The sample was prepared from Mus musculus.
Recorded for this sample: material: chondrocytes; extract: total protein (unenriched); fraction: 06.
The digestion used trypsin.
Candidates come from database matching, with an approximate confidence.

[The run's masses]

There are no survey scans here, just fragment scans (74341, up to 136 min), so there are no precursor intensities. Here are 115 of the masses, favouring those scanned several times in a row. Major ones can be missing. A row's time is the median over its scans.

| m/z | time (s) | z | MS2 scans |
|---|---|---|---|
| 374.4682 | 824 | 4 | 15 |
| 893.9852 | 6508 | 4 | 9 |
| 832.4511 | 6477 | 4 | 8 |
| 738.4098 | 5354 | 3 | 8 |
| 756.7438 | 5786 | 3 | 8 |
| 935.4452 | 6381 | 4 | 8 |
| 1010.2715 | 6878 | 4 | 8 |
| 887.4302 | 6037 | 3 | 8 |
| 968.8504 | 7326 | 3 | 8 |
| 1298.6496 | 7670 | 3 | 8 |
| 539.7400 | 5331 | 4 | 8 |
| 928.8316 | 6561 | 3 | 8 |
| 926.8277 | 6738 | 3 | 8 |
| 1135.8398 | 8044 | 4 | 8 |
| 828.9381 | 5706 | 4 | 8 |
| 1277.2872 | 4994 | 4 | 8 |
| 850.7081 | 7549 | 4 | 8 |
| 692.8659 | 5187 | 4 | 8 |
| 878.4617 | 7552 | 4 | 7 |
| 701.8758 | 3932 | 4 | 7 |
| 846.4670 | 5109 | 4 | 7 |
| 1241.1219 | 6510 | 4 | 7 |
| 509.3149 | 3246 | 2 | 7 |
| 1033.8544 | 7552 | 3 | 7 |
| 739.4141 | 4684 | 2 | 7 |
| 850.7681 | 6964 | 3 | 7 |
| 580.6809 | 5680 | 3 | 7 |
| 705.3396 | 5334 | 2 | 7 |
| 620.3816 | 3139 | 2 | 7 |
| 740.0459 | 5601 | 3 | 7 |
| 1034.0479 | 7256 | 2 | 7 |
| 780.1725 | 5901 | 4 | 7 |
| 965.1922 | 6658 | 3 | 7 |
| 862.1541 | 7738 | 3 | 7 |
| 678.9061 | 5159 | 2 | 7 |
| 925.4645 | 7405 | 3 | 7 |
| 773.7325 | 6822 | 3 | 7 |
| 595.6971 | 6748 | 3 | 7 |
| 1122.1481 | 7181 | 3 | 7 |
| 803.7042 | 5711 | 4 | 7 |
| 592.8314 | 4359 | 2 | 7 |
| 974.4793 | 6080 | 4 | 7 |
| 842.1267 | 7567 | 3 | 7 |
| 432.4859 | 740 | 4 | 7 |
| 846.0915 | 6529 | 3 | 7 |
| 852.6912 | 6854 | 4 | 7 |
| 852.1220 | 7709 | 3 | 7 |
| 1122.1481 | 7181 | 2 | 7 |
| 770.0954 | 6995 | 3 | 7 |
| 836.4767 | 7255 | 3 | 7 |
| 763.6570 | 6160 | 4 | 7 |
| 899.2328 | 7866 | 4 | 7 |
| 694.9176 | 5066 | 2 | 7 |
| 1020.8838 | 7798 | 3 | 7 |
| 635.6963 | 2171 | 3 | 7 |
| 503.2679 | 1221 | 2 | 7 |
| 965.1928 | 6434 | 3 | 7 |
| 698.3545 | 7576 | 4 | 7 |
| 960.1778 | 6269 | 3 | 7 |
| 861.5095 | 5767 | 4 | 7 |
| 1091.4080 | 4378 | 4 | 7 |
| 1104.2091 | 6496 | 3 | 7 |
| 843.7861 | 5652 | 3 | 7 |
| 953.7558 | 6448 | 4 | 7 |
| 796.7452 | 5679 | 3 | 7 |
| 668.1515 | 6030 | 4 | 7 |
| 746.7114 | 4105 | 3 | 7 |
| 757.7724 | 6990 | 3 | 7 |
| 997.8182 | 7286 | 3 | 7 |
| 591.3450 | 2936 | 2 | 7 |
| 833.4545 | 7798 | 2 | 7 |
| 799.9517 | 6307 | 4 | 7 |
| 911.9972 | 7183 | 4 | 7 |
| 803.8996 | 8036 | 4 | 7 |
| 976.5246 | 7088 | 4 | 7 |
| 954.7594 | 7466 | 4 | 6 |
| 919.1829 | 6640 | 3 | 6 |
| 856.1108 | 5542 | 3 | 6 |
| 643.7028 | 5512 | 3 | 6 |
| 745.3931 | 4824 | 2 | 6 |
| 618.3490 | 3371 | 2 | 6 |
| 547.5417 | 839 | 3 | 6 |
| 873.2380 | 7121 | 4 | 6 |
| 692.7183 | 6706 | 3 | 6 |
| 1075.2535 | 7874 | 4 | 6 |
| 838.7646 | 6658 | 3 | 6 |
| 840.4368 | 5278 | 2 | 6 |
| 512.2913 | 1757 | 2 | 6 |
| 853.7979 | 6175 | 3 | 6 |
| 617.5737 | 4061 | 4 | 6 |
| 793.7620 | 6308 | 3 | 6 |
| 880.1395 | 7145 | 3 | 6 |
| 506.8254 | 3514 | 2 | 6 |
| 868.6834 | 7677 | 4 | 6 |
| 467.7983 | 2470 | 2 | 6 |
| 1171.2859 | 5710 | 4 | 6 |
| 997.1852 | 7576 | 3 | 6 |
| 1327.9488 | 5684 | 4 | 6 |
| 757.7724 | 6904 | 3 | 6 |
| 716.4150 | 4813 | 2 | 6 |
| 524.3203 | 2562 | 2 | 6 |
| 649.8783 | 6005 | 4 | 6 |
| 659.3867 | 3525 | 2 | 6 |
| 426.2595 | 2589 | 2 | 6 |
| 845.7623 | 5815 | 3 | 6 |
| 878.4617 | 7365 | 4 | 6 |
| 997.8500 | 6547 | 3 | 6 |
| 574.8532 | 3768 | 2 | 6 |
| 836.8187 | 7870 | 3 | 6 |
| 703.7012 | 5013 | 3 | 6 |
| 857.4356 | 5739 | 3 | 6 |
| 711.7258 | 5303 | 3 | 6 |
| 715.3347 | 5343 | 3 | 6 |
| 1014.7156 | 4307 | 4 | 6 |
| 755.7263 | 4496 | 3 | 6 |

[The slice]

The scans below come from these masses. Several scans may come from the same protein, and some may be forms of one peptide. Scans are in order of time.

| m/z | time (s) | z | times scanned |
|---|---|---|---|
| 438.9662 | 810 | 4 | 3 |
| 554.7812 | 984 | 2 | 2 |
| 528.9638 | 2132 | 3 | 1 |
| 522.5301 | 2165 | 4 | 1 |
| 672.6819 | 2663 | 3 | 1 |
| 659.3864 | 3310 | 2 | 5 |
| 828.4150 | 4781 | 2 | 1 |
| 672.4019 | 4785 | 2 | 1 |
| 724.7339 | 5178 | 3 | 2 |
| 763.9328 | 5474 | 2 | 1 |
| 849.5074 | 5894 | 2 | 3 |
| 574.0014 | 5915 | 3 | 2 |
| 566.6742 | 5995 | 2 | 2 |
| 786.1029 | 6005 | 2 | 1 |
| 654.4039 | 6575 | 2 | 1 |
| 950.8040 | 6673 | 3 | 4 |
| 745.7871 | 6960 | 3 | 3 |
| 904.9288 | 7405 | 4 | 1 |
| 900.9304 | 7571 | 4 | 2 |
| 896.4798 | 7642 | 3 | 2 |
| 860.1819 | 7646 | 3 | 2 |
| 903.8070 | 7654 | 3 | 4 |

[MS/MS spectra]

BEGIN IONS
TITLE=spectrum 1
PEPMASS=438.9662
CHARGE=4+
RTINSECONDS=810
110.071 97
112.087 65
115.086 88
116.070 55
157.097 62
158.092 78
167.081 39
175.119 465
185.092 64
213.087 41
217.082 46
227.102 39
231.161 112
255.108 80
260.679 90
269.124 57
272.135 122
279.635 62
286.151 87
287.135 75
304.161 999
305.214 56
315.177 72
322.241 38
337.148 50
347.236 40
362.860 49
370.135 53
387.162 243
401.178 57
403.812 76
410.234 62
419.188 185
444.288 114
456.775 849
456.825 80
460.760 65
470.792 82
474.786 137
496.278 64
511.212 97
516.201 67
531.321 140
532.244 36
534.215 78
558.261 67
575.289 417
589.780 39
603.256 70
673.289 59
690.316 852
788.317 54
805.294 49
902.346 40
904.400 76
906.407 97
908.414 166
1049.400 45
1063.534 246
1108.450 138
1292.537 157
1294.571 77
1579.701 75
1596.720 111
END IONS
Call: [TMTpro]-RSPSSEDDRDER (99%)
Fragment matches:
112.09,immonium R-NH3
157.10,internal-SP-CO
158.09,y1-NH3
167.08,internal-SP-H2O
175.12,y1
185.09,internal-SP
217.08,internal-SE
231.16,b1++
272.14,internal-DR
279.64,y4-NH3++
286.15,y2-H2O
287.14,y2-NH3
304.16,y2
305.21,tag ion
337.15,y5-NH3++
387.16,internal-DDR
401.18,y3-H2O
410.23,b5++
419.19,y3
511.21,y8++
516.20,internal-EDDR
531.32,b2-NH3
558.26,y4-NH3
575.29,y4
589.78,b8++
603.26,y10++
673.29,y5-NH3
690.32,y5
788.32,y6-NH3
1063.53,b7
1108.45,y9
1292.54,y11

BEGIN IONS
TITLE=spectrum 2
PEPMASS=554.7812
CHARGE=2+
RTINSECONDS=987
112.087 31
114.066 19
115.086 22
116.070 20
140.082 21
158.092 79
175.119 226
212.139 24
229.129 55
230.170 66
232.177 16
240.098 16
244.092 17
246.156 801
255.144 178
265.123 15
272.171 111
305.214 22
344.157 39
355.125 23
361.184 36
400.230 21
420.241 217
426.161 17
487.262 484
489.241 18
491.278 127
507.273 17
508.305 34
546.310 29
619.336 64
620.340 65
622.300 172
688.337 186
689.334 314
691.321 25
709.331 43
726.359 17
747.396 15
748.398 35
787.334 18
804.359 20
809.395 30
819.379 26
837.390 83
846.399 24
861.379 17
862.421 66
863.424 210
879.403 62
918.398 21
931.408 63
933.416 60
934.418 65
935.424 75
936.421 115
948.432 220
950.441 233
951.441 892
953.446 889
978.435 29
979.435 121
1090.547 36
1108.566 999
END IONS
Call: [TMTpro]-DSDSQPR (99%)
Fragment matches:
112.09,immonium R-NH3
158.09,y1-NH3
175.12,y1
255.14,y2-NH3
272.17,y2
305.21,tag ion
400.23,y3
420.24,b1
487.26,y4
507.27,b2
622.30,b3
691.32,b4-H2O
709.33,b4
809.40,a5
819.38,b5-H2O
837.39,b5
Apparently also in the isolation window: [TMTpro]-DAQQDAR, 2+, precursor 554.29. Ions: y2 246.16, y3 361.18, y4 489.24, b2 491.28, b3 619.34, y6 688.34, b4 747.40, b5 862.42

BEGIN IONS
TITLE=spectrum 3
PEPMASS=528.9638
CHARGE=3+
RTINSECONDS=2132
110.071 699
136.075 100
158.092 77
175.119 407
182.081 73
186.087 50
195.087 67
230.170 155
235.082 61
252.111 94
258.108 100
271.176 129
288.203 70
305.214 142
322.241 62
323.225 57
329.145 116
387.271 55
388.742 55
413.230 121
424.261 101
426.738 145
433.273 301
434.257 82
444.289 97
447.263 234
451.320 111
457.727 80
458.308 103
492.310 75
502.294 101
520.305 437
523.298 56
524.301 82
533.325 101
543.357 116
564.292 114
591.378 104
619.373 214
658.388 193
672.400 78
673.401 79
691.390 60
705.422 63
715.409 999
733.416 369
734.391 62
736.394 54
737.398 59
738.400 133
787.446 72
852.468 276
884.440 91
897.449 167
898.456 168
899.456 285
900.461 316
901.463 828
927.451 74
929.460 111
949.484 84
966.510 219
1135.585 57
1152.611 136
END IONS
Call: [TMTpro]-QSVNHGEAAVIR (99%)
Fragment matches:
110.07,immonium H
158.09,y1-NH3
175.12,y1
195.09,internal-HG
258.11,internal-GEA
271.18,y2-NH3
288.20,y2
305.21,tag ion
329.15,internal-GEAA
387.27,y3
426.74,y8++
433.27,b1
458.31,y4
492.31,a2
502.29,b2-H2O
520.31,b2
564.29,b8++
591.38,a3
619.37,b3
658.39,y6
705.42,a4
715.41,y7
733.42,b4
852.47,y8
949.48,y9-NH3
966.51,y9
1135.59,y11-NH3
1152.61,y11

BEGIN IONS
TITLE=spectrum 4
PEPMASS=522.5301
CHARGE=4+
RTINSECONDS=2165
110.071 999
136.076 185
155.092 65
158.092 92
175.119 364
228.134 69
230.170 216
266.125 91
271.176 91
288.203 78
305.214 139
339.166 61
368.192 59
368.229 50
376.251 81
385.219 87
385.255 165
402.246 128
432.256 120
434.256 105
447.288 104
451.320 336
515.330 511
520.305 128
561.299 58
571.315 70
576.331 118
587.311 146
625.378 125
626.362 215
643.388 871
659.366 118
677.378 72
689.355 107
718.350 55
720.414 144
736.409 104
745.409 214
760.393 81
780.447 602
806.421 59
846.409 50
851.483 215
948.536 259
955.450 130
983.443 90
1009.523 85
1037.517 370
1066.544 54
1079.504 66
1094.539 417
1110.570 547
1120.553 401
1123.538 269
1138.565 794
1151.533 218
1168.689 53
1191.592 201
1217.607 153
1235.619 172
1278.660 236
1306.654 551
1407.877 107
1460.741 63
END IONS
Call: [TMTpro]-SREESSGTPAHQLNLR via the M+1 peak (99%)
Fragment matches:
110.07,immonium H
158.09,y1-NH3
175.12,y1
228.13,internal-LN
266.13,internal-HQ
271.18,y2-NH3
288.20,y2
305.21,tag ion
385.22,y3-NH3
402.25,y3
515.33,y4
626.36,y5-NH3
643.39,y5
780.45,y6
851.48,y7
948.54,y8
1009.52,a7
1037.52,b7
1110.57,a8
1120.55,b8-H2O
1138.57,b8
1217.61,b9-H2O
1235.62,b9
1278.66,a10
1306.65,b10

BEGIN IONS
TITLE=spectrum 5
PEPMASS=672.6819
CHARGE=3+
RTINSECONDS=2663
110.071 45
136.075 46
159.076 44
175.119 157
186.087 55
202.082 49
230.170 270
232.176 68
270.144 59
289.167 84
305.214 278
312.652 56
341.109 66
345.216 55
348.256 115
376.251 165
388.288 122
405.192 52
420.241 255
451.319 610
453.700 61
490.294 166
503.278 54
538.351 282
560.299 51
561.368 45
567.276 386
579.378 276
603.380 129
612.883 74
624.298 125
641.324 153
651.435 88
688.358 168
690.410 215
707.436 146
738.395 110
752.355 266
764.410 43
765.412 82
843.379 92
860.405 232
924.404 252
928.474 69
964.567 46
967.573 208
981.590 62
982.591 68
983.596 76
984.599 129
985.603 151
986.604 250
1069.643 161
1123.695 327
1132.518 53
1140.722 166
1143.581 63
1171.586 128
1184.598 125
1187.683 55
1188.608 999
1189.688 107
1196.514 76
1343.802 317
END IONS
Call: [TMTpro]-DM[Oxidation]GQGDASNLQQK[TMTpro] (99%)
Fragment matches:
305.21,tag ion
420.24,b1
451.32,y1
503.28,b2-CH4SO
560.30,b3-CH4SO
561.37,y2-H2O
567.28,b2
579.38,y2
624.30,b3
688.36,y10-NH3++
690.41,y3-NH3
707.44,y3
752.36,b4
860.41,b6-CH4SO
924.40,b6
1132.52,b9-CH4SO
1196.51,b9

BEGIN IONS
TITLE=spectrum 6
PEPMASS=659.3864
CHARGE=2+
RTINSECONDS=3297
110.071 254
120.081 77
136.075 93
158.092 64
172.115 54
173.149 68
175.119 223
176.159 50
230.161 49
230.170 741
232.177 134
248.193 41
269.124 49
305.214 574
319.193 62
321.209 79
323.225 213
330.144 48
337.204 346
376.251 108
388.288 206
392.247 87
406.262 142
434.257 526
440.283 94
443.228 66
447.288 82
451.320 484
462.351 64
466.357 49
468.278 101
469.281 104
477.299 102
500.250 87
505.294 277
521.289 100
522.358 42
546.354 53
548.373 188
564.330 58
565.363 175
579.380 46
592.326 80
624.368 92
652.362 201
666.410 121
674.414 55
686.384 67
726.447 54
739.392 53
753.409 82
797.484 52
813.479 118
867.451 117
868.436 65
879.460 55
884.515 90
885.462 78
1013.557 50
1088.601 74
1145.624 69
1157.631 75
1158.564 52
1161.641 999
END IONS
Call: [TMTpro]-YSPSGAK[TMTpro] (55%)
Fragment matches:
136.08,immonium Y
305.21,tag ion
440.28,a1
451.32,y1
468.28,b1
522.36,y2
579.38,y3
624.37,a3
652.36,b3
666.41,y4
739.39,b4
867.45,b6

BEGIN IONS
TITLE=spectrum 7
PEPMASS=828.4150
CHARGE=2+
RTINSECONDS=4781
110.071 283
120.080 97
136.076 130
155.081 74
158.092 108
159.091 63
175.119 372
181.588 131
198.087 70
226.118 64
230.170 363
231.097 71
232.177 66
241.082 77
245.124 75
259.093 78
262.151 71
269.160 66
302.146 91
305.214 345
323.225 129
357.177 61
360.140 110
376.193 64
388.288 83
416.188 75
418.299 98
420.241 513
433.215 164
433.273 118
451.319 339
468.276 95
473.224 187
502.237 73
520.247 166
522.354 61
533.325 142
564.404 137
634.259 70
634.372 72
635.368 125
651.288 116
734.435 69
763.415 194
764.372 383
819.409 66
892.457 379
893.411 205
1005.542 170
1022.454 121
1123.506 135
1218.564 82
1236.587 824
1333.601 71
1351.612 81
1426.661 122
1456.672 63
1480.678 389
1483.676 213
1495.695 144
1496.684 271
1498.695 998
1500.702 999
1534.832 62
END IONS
Call: [TMTpro]-DITEEIMSGGGSR (99%)
Fragment matches:
158.09,y1-NH3
175.12,y1
231.10,internal-TE
241.08,internal-EE-H2O
245.12,y2-NH3
259.09,internal-EE
262.15,y2
302.15,y3-NH3
305.21,tag ion
360.14,internal-TEE
376.19,y4
416.19,y5-NH3
420.24,b1
433.22,y5
473.22,internal-ITEE
502.24,y6-H2O
520.25,y6
533.33,b2
634.26,y7-NH3
634.37,b3
651.29,y7
763.42,b4
764.37,y8
819.41,parent-H2O++
892.46,b5
893.41,y9
1005.54,b6
1022.45,y10
1123.51,y11
1236.59,y12

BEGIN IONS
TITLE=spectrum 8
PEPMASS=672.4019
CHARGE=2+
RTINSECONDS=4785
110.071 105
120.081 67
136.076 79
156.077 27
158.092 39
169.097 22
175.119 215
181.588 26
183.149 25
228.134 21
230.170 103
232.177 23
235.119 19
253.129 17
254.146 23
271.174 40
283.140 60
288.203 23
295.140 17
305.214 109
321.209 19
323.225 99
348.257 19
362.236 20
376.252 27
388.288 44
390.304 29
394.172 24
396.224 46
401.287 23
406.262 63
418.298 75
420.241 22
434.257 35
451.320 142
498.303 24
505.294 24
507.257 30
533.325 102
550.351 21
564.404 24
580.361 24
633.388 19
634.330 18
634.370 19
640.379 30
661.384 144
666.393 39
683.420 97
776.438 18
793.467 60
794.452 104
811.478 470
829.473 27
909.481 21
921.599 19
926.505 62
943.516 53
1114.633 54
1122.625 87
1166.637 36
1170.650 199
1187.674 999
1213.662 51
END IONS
Call: [TMTpro]-LDQPANLLR (99%)
Fragment matches:
158.09,y1-NH3
175.12,y1
271.17,y2-NH3
283.14,internal-PAN
288.20,y2
305.21,tag ion
390.30,a1
396.22,internal-PANL
401.29,y3
418.30,b1
498.30,y4-NH3
533.33,b2
633.39,a3
661.38,b3
666.39,y6-NH3
683.42,y6
794.45,y7-NH3
811.48,y7
829.47,b5
909.48,y8-NH3
926.51,y8
943.52,b6

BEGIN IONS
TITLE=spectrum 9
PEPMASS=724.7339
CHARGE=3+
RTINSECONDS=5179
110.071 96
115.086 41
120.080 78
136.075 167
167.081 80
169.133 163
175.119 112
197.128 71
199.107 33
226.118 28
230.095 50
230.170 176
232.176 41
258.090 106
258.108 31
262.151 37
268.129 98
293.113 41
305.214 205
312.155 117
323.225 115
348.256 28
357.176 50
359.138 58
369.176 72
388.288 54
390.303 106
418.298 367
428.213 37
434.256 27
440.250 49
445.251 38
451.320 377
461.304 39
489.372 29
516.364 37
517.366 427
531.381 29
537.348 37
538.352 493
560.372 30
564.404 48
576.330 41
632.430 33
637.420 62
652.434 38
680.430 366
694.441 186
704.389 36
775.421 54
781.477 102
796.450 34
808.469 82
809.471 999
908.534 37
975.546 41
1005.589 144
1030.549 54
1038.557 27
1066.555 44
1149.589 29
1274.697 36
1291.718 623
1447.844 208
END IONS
Call: [TMTpro]-LVYEPC[Carbamidomethyl]TPVDGVSK[TMTpro] (99%)
Fragment matches:
136.08,immonium Y
169.13,internal-PV-CO
197.13,internal-PV
199.11,internal-TP
230.10,internal-PC[Carbamidomethyl]-CO
258.09,internal-PC[Carbamidomethyl]
293.11,internal-YE
305.21,tag ion
312.16,internal-PVD
359.14,internal-PC[Carbamidomethyl]T
369.18,internal-PVDG
390.30,a1
418.30,b1
451.32,y1
489.37,a2
517.37,b2
538.35,y2
637.42,y3
652.43,a3
680.43,b3
694.44,y4
781.48,a4
809.47,b4
908.53,y6
1005.59,y7
1038.56,a6
1066.56,b6
1149.59,b7-H2O

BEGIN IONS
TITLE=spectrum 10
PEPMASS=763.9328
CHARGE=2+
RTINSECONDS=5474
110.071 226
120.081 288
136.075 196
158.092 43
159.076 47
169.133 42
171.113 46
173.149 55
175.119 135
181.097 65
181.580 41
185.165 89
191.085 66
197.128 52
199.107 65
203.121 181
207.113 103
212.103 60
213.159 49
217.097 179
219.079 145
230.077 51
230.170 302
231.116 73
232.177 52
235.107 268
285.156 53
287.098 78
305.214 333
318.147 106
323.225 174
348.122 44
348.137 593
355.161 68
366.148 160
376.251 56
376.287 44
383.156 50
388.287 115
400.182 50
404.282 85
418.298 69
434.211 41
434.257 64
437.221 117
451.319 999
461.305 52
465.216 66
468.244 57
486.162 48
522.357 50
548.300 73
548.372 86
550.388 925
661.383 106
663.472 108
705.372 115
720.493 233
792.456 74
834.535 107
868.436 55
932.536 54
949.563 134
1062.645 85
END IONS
Call: FSMVIDNGIVK[TMTpro] (99%)
Fragment matches:
120.08,immonium F
171.11,internal-GI
185.17,internal-VI-CO
191.09,internal-SM-CO
203.12,internal-MV-CO
207.11,a2
213.16,internal-VI
217.10,b2-H2O
219.08,internal-SM
230.08,internal-DN
231.12,internal-MV
235.11,b2
285.16,internal-NGI
287.10,internal-DNG
305.21,tag ion
318.15,internal-SMV
348.14,b3-H2O
366.15,b3
400.18,internal-IDNG
437.22,a4
451.32,y1
465.22,b4
550.39,y2
663.47,y3
720.49,y4
834.54,y5
932.54,y6-NH3
949.56,y6
1062.65,y7

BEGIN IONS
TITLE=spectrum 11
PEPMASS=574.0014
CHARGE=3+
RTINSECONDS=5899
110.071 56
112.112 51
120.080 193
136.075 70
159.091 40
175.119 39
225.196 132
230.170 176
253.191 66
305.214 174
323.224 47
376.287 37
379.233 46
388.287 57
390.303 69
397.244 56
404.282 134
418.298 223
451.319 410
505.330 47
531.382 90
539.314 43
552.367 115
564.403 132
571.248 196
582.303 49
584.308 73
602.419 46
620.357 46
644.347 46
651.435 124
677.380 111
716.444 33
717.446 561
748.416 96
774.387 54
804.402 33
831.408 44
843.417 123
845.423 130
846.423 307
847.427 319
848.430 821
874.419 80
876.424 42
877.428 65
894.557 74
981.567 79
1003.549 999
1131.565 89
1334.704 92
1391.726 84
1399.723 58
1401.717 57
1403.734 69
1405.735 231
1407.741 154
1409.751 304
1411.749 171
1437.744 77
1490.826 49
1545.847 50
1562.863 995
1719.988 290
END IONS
Call: no confident match

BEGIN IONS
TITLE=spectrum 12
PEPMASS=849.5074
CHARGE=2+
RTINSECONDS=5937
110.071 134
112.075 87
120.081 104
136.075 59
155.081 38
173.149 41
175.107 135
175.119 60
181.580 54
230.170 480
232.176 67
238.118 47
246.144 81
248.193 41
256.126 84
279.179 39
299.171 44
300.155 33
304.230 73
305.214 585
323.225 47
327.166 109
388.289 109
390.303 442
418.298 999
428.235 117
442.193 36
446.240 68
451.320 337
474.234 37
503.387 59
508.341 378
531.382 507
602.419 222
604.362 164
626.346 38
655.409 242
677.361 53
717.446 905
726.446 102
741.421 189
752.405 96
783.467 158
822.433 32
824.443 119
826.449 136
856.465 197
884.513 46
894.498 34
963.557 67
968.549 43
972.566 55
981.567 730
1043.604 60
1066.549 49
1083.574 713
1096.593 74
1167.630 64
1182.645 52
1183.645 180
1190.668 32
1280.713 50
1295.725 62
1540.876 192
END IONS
Call: [TMTpro]-LLADPTGAFGK[TMTpro] (99%)
Fragment matches:
120.08,immonium F
238.12,internal-PTG-H2O
256.13,internal-PTG
300.16,internal-LAD
305.21,tag ion
327.17,internal-PTGA
390.30,a1
418.30,b1
451.32,y1
474.23,internal-PTGAF
503.39,a2
508.34,y2
531.38,b2
602.42,b3
655.41,y3
717.45,b4
726.45,y4
783.47,y5
884.51,y6
963.56,y7-H2O
972.57,b7
981.57,y7
1043.60,b8
1096.59,y8
1167.63,y9
1190.67,b9
1280.71,y10

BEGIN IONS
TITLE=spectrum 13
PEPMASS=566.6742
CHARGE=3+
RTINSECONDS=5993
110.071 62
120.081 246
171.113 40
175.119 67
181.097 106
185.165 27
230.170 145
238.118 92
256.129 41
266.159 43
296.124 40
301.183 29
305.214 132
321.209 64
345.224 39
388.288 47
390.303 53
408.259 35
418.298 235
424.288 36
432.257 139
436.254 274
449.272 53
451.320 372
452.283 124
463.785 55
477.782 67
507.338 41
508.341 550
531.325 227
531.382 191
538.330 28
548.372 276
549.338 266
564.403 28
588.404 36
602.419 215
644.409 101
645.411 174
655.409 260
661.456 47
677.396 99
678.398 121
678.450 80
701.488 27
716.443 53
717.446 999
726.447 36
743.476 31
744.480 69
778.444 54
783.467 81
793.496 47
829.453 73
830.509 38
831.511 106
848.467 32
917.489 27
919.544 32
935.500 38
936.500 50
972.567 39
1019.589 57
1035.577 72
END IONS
Same neutral mass as scan 12, at another charge. Recurring here: scan 12's b3, b4, b7, y1, y2, y3, y4 and y5.
Call: [TMTpro]-LLADPTGAFGK[TMTpro] (99%)
Fragment matches:
120.08,immonium F
238.12,internal-PTG-H2O
256.13,internal-PTG
305.21,tag ion
390.30,a1
418.30,b1
451.32,y1
508.34,y2
531.38,b2
602.42,b3
655.41,y3
717.45,b4
726.45,y4
783.47,y5
972.57,b7
Apparently also in the isolation window: [TMTpro]-MLQTSSVLVSGLR, 3+, precursor 565.66. Ions: y1 175.12, y3 345.22, y4 432.26, y5 531.33, b2 549.34, y6 644.41, b3 677.40, y7 743.48, b4 778.44, y8 830.51

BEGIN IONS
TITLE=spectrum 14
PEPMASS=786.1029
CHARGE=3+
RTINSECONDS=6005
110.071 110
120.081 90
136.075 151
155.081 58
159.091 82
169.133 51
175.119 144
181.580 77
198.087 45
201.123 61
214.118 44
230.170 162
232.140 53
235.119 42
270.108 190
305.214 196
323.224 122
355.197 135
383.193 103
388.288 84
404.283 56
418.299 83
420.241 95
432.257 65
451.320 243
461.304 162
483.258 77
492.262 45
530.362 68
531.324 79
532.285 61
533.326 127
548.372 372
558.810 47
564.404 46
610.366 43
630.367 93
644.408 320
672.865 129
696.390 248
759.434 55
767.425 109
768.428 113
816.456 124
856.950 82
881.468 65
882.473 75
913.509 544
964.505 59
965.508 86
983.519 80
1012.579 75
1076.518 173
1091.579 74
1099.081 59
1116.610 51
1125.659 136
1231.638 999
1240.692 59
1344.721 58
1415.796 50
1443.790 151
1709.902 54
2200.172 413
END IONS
Call: [TMTpro]-WRPVASDDIVPGDIVSIGR (99%)
Fragment matches:
155.08,internal-PG
159.09,immonium W
175.12,y1
201.12,internal-SI
232.14,y2
270.11,internal-PGD
305.21,tag ion
355.20,internal-PVAS
383.19,internal-PGDI
432.26,y4
531.32,y5
558.81,b7++
630.37,b2-NH3
644.41,y6
672.87,b9++
759.43,y7
816.46,y8
856.95,b13++
913.51,y9
1012.58,y10
1116.61,b7
1125.66,y11
1231.64,b8
1240.69,y12
1344.72,b9
1415.80,a10
1443.79,b10
1709.90,y17

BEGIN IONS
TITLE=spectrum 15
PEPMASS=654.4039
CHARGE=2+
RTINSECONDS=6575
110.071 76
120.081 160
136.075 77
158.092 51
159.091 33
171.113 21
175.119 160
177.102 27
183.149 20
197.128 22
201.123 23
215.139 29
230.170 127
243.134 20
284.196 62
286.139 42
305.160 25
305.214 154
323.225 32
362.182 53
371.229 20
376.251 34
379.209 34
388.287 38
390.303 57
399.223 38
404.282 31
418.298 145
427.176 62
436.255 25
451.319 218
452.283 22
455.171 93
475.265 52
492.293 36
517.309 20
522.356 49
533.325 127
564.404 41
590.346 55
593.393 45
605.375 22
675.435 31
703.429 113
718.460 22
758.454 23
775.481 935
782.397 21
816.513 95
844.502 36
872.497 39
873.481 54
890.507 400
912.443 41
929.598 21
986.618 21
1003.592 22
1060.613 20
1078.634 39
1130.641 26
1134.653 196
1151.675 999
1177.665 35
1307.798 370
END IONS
Call: [TMTpro]-IN[Deamidated]GILLGFR (99%)
Fragment matches:
120.08,immonium F
158.09,y1-NH3
171.11,internal-GI
175.12,y1
284.20,internal-GIL
286.14,internal-N[Deamidated]GI
305.16,y2-NH3
305.21,tag ion
362.18,y3-NH3
379.21,y3
390.30,a1
399.22,internal-N[Deamidated]GIL
418.30,b1
475.27,y4-NH3
492.29,y4
533.33,b2
590.35,b3
605.38,y5
675.44,a4
703.43,b4
718.46,y6
758.45,y7-NH3
775.48,y7
816.51,b5
873.48,y8-NH3
890.51,y8
929.60,b6
986.62,b7
1307.80,parent

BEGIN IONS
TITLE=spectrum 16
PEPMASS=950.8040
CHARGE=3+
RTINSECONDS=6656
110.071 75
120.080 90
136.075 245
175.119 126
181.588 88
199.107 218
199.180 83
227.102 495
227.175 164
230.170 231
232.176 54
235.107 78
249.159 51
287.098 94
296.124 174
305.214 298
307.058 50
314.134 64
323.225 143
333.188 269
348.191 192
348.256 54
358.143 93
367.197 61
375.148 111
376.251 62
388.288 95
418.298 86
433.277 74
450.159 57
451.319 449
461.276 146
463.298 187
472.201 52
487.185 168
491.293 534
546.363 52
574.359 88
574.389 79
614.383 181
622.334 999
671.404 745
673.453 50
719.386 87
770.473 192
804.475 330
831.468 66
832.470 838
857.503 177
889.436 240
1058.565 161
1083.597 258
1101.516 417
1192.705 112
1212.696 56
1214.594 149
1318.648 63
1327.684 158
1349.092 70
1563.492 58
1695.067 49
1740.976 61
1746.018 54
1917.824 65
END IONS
Call: [TMTpro]-WMPLPEMEYN[Deamidated]GNPESVGYK[TMTpro] (80%); else [TMTpro]-WMPLPEMEYNGN[Deamidated]PESVGYK[TMTpro] (10%)
Fragment matches (first sequence):
136.08,immonium Y
199.11,internal-PE-CO
227.10,internal-PE
287.10,internal-N[Deamidated]GN
296.12,internal-PES-H2O
305.21,tag ion
314.13,internal-PES
358.14,internal-PEM
450.16,internal-YN[Deamidated]GN
451.32,y1
463.30,a1
487.19,internal-PEME
491.29,b1
614.38,y2
622.33,b2
671.40,y3
719.39,b3
770.47,y4
804.48,a4
832.47,b4
857.50,y5
1058.57,b6
1083.60,y7
1318.65,b8

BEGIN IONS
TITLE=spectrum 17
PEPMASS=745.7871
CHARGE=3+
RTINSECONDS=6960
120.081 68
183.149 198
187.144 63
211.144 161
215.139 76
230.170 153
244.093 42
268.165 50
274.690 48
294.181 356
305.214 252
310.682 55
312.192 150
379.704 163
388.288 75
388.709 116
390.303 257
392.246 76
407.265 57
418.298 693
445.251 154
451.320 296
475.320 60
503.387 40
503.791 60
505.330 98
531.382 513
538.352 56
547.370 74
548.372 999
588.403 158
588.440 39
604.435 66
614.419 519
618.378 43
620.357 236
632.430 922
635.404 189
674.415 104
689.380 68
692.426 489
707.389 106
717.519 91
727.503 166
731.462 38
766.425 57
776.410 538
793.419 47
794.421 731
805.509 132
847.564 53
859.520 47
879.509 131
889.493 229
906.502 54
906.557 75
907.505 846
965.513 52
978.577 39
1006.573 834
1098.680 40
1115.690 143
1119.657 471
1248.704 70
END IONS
Call: [TMTpro]-SIDSSIVLPLTLGSPK[TMTpro] (99%)
Fragment matches:
183.15,internal-LP-CO
187.14,internal-LT-CO
211.14,internal-LP
215.14,internal-LT
274.69,y2++
294.18,internal-PLT-H2O
305.21,tag ion
312.19,internal-PLT
392.25,b1
451.32,y1
505.33,b2
548.37,y2
618.38,y3-NH3
620.36,b3
635.40,y3
674.42,y4-H2O
689.38,b4-H2O
692.43,y4
707.39,b4
766.43,a5
776.41,b5-H2O
794.42,b5
805.51,y5
879.51,a6
889.49,b6-H2O
906.56,y6
907.51,b6
978.58,a7
1006.57,b7
1098.68,y8-H2O
1119.66,b8

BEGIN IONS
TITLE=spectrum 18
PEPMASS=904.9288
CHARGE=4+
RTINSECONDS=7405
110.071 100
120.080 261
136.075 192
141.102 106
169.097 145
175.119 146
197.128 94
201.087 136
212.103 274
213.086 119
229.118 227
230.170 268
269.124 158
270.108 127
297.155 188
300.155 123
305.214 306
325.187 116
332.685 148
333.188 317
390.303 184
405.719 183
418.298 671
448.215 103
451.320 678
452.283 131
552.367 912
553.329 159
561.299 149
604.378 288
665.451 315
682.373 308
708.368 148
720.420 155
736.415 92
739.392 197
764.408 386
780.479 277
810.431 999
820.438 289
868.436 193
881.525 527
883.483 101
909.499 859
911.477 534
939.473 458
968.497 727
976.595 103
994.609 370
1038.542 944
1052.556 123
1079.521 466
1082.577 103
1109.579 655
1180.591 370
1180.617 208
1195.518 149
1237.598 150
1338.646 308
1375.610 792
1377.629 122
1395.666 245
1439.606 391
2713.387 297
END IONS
Call: [TMTpro]-FTEQVEAAVEALSSDPAQPM[Oxidation]DENEFIDASR (99%)
Fragment matches:
120.08,immonium F
175.12,y1
297.16,internal-PAQ
300.16,internal-VEA
305.21,tag ion
333.19,y3
448.22,y4
452.28,b1
553.33,b2
561.30,y5
682.37,b3
708.37,y6
810.43,b4
909.50,b5
1038.54,b6
1109.58,b7
1180.62,b8
1195.52,y10
1375.61,y12-CH4SO
1439.61,y12
Apparently also in the isolation window: [TMTpro]-IWC[Carbamidomethyl]FGPDGTGPNILTDITK[TMTpro], 3+, precursor 905.16. Ions: y1 451.32, y2 552.37, b2 604.38, y3 665.45, b3 764.41, y4 780.48, y5 881.53, b4 911.48, b5 968.50, y6 994.61, b8 1237.60, b9 1338.65, b10 1395.67

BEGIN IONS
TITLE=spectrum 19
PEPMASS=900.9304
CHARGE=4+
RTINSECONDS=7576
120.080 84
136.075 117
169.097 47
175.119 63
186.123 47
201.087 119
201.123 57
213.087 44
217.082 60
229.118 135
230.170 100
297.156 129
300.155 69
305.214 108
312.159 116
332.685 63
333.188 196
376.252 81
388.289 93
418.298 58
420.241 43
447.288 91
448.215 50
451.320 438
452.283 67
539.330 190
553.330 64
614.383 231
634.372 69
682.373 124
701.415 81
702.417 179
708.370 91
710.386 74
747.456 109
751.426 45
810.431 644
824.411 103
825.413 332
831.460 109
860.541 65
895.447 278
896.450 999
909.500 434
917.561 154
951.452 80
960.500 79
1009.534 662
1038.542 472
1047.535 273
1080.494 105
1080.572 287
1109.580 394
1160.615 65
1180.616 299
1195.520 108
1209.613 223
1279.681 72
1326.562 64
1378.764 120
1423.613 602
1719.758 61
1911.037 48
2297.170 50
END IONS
Against scan 18, this peptide measures about 15.99 Da lighter. The peaks in common include that scan's b6, b7, b8, y1, y3, y4, y6 and y10. Shifted by that mass: that scan's y12 to 1423.61.
Call: [TMTpro]-FTEQVEAAVEALSSDPAQPMDENEFIDASR (99%)
Fragment matches:
120.08,immonium F
175.12,y1
297.16,internal-PAQ
300.16,internal-VEA
305.21,tag ion
333.19,y3
448.22,y4
452.28,b1
553.33,b2
682.37,b3
708.37,y6
810.43,b4
909.50,b5
951.45,y8
1038.54,b6
1080.49,y9
1109.58,b7
1180.62,b8
1195.52,y10
1279.68,b9
1326.56,y11
1423.61,y12
1719.76,y15

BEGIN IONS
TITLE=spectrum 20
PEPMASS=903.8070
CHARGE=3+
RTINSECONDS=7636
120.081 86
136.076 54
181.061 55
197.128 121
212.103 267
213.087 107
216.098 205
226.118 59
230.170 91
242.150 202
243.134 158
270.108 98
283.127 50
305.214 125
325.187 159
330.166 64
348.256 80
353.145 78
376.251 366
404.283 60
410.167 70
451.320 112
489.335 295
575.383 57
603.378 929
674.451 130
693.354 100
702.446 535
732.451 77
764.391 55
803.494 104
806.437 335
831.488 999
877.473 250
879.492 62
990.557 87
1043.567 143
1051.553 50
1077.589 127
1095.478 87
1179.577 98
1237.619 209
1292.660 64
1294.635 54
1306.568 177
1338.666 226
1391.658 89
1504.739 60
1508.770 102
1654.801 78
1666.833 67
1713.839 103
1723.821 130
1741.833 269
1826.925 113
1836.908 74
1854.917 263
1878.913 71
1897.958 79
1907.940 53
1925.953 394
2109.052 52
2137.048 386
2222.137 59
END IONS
Call: unknown

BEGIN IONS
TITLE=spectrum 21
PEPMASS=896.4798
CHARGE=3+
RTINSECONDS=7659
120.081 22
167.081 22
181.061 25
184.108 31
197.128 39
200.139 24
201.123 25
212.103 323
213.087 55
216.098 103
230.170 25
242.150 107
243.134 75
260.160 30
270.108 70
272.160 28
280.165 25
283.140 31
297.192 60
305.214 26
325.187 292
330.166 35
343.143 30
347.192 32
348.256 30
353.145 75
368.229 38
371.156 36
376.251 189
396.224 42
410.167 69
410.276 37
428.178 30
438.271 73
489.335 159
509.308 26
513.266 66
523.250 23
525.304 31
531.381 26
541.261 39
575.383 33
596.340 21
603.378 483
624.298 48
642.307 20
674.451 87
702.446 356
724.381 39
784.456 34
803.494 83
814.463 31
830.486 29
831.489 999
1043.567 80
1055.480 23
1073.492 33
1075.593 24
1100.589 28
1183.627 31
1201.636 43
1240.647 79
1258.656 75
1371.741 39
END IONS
Call: [TMTpro]-ALNVEPDGTGLTC[Carbamidomethyl]SLAPNILSQL (99%)
Fragment matches:
184.11,internal-PN-CO
201.12,internal-SL
212.10,internal-PN
213.09,internal-PD
216.10,internal-SQ
242.15,y2-H2O
243.13,y2-NH3
260.16,y2
270.11,internal-PDG
272.16,internal-TGL
283.14,internal-APN
305.21,tag ion
325.19,internal-PNI
330.17,y3-NH3
347.19,y3
348.26,a1
371.16,internal-PDGT
376.25,b1
396.22,internal-LAPN
428.18,internal-PDGTG
438.27,internal-PNIL
489.34,b2
525.30,internal-PNILS
541.26,internal-PDGTGL
575.38,a3
603.38,b3
674.45,a4
702.45,b4
784.46,y7
803.49,a5
814.46,b5-NH3
831.49,b5
1043.57,b7
1100.59,b8
1183.63,b9-H2O
1201.64,b9
1240.65,b10-H2O
1258.66,b10
1371.74,b11

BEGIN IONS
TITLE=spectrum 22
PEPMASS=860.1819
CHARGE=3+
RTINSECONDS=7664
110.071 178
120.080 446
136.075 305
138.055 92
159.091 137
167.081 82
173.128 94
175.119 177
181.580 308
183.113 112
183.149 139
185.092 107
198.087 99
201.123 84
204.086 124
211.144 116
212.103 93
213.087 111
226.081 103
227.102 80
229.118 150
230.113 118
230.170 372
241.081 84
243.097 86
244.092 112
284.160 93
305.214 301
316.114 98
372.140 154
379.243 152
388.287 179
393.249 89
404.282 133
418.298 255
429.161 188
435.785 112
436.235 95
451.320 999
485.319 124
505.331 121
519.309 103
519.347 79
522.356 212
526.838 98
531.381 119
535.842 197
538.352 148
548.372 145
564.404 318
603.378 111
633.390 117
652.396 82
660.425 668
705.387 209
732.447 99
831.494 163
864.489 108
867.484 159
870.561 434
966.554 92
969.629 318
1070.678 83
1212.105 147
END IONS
Call: [TMTpro]-LLEPLVTQVTTLVNTNSK[TMTpro] (95%)
Fragment matches:
305.21,tag ion
418.30,b1
451.32,y1
531.38,b2
538.35,y2
652.40,y3
660.43,b3
867.48,y5
870.56,b5
966.55,y6
969.63,b6
1070.68,b7

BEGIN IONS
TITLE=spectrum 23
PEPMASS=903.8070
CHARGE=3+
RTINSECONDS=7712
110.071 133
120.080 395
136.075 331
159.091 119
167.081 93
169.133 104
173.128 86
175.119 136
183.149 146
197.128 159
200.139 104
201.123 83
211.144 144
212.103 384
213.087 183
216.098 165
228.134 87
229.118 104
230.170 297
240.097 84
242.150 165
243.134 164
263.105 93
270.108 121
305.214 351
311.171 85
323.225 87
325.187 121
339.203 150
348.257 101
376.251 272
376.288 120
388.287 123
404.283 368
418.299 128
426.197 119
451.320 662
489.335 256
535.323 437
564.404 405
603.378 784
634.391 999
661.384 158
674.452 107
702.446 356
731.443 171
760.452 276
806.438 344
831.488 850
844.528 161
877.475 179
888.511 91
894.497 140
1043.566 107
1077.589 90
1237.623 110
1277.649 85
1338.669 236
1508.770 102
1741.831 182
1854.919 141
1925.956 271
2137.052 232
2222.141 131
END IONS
Call: not identified

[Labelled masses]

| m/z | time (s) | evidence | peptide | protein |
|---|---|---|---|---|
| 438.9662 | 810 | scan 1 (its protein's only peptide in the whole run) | [TMTpro]-RSPSSEDDRDER | Katnb1 (rests on one peptide) |
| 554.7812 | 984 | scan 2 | [TMTpro]-DSDSQPR | Sdk2 |
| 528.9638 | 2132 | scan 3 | [TMTpro]-QSVNHGEAAVIR | Sdk2 |
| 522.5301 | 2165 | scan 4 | [TMTpro]-SREESSGTPAHQLNLR via the M+1 peak | Fermt2 |
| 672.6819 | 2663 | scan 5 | [TMTpro]-DM[Oxidation]GQGDASNLQQK[TMTpro] | Slc7a5 |
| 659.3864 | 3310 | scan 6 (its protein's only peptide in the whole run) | [TMTpro]-YSPSGAK[TMTpro] (uncertain) | Il1rl2, if the peptide is right (rests on one peptide) |
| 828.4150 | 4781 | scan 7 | [TMTpro]-DITEEIMSGGGSR | Eif4g3 |
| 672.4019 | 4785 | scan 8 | [TMTpro]-LDQPANLLR | Eif4g3 |
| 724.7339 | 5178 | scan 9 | [TMTpro]-LVYEPC[Carbamidomethyl]TPVDGVSK[TMTpro] | Sdk2 |
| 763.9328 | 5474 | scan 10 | FSMVIDNGIVK[TMTpro] | Prdx5 |
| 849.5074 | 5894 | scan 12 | [TMTpro]-LLADPTGAFGK[TMTpro] | Prdx5 |
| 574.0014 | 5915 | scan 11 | not assigned | - |
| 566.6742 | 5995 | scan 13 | [TMTpro]-LLADPTGAFGK[TMTpro] | Prdx5 |
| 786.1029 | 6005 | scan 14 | [TMTpro]-WRPVASDDIVPGDIVSIGR | Atp13a1 |
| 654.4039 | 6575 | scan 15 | [TMTpro]-IN[Deamidated]GILLGFR | Sdk2 |
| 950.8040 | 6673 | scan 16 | [TMTpro]-WMPLPEMEYN[Deamidated]GNPESVGYK[TMTpro] (uncertain) | Sdk2 |
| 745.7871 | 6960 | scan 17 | [TMTpro]-SIDSSIVLPLTLGSPK[TMTpro] | Atp13a1 |
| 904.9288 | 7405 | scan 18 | [TMTpro]-FTEQVEAAVEALSSDPAQPM[Oxidation]DENEFIDASR | Ctnna1 |
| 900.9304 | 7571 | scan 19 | [TMTpro]-FTEQVEAAVEALSSDPAQPMDENEFIDASR | Ctnna1 |
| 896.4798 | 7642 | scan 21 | [TMTpro]-ALNVEPDGTGLTC[Carbamidomethyl]SLAPNILSQL | Prdx5 |
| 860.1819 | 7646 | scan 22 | [TMTpro]-LLEPLVTQVTTLVNTNSK[TMTpro] | Ctnna1 |
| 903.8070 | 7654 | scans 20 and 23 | not assigned | - |

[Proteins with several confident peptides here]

- Scans 2, 3, 9, 15 and 16: 5 peptides of Protein sidekick-2 (Sdk2, Q6V4S5). These scans cover residues 126-137, 1121-1139, 1247-1253, 1534-1542 and 1763-1776 of its 2176 residues.
- Scans 7 and 8: 2 peptides of Eukaryotic translation initiation factor 4 gamma 3 (Eif4g3, Q80XI3). These scans cover residues 153-165 and 1515-1523 of its 1579 residues.
- Scans 10, 12, 13 and 21: 3 peptides of Peroxiredoxin-5, mitochondrial (Prdx5, P99029). These scans cover residues 145-155 and 177-210 of its 210 residues.
- Scans 14 and 17: 2 peptides of Endoplasmic reticulum transmembrane helix translocase (Atp13a1, Q9EPE9). These scans cover residues 306-324 and 783-798 of its 1200 residues.
- Scans 18, 19 and 22: 2 peptides of Catenin alpha-1 (Ctnna1, P26231). These scans cover residues 28-45 and 587-616 of its 906 residues.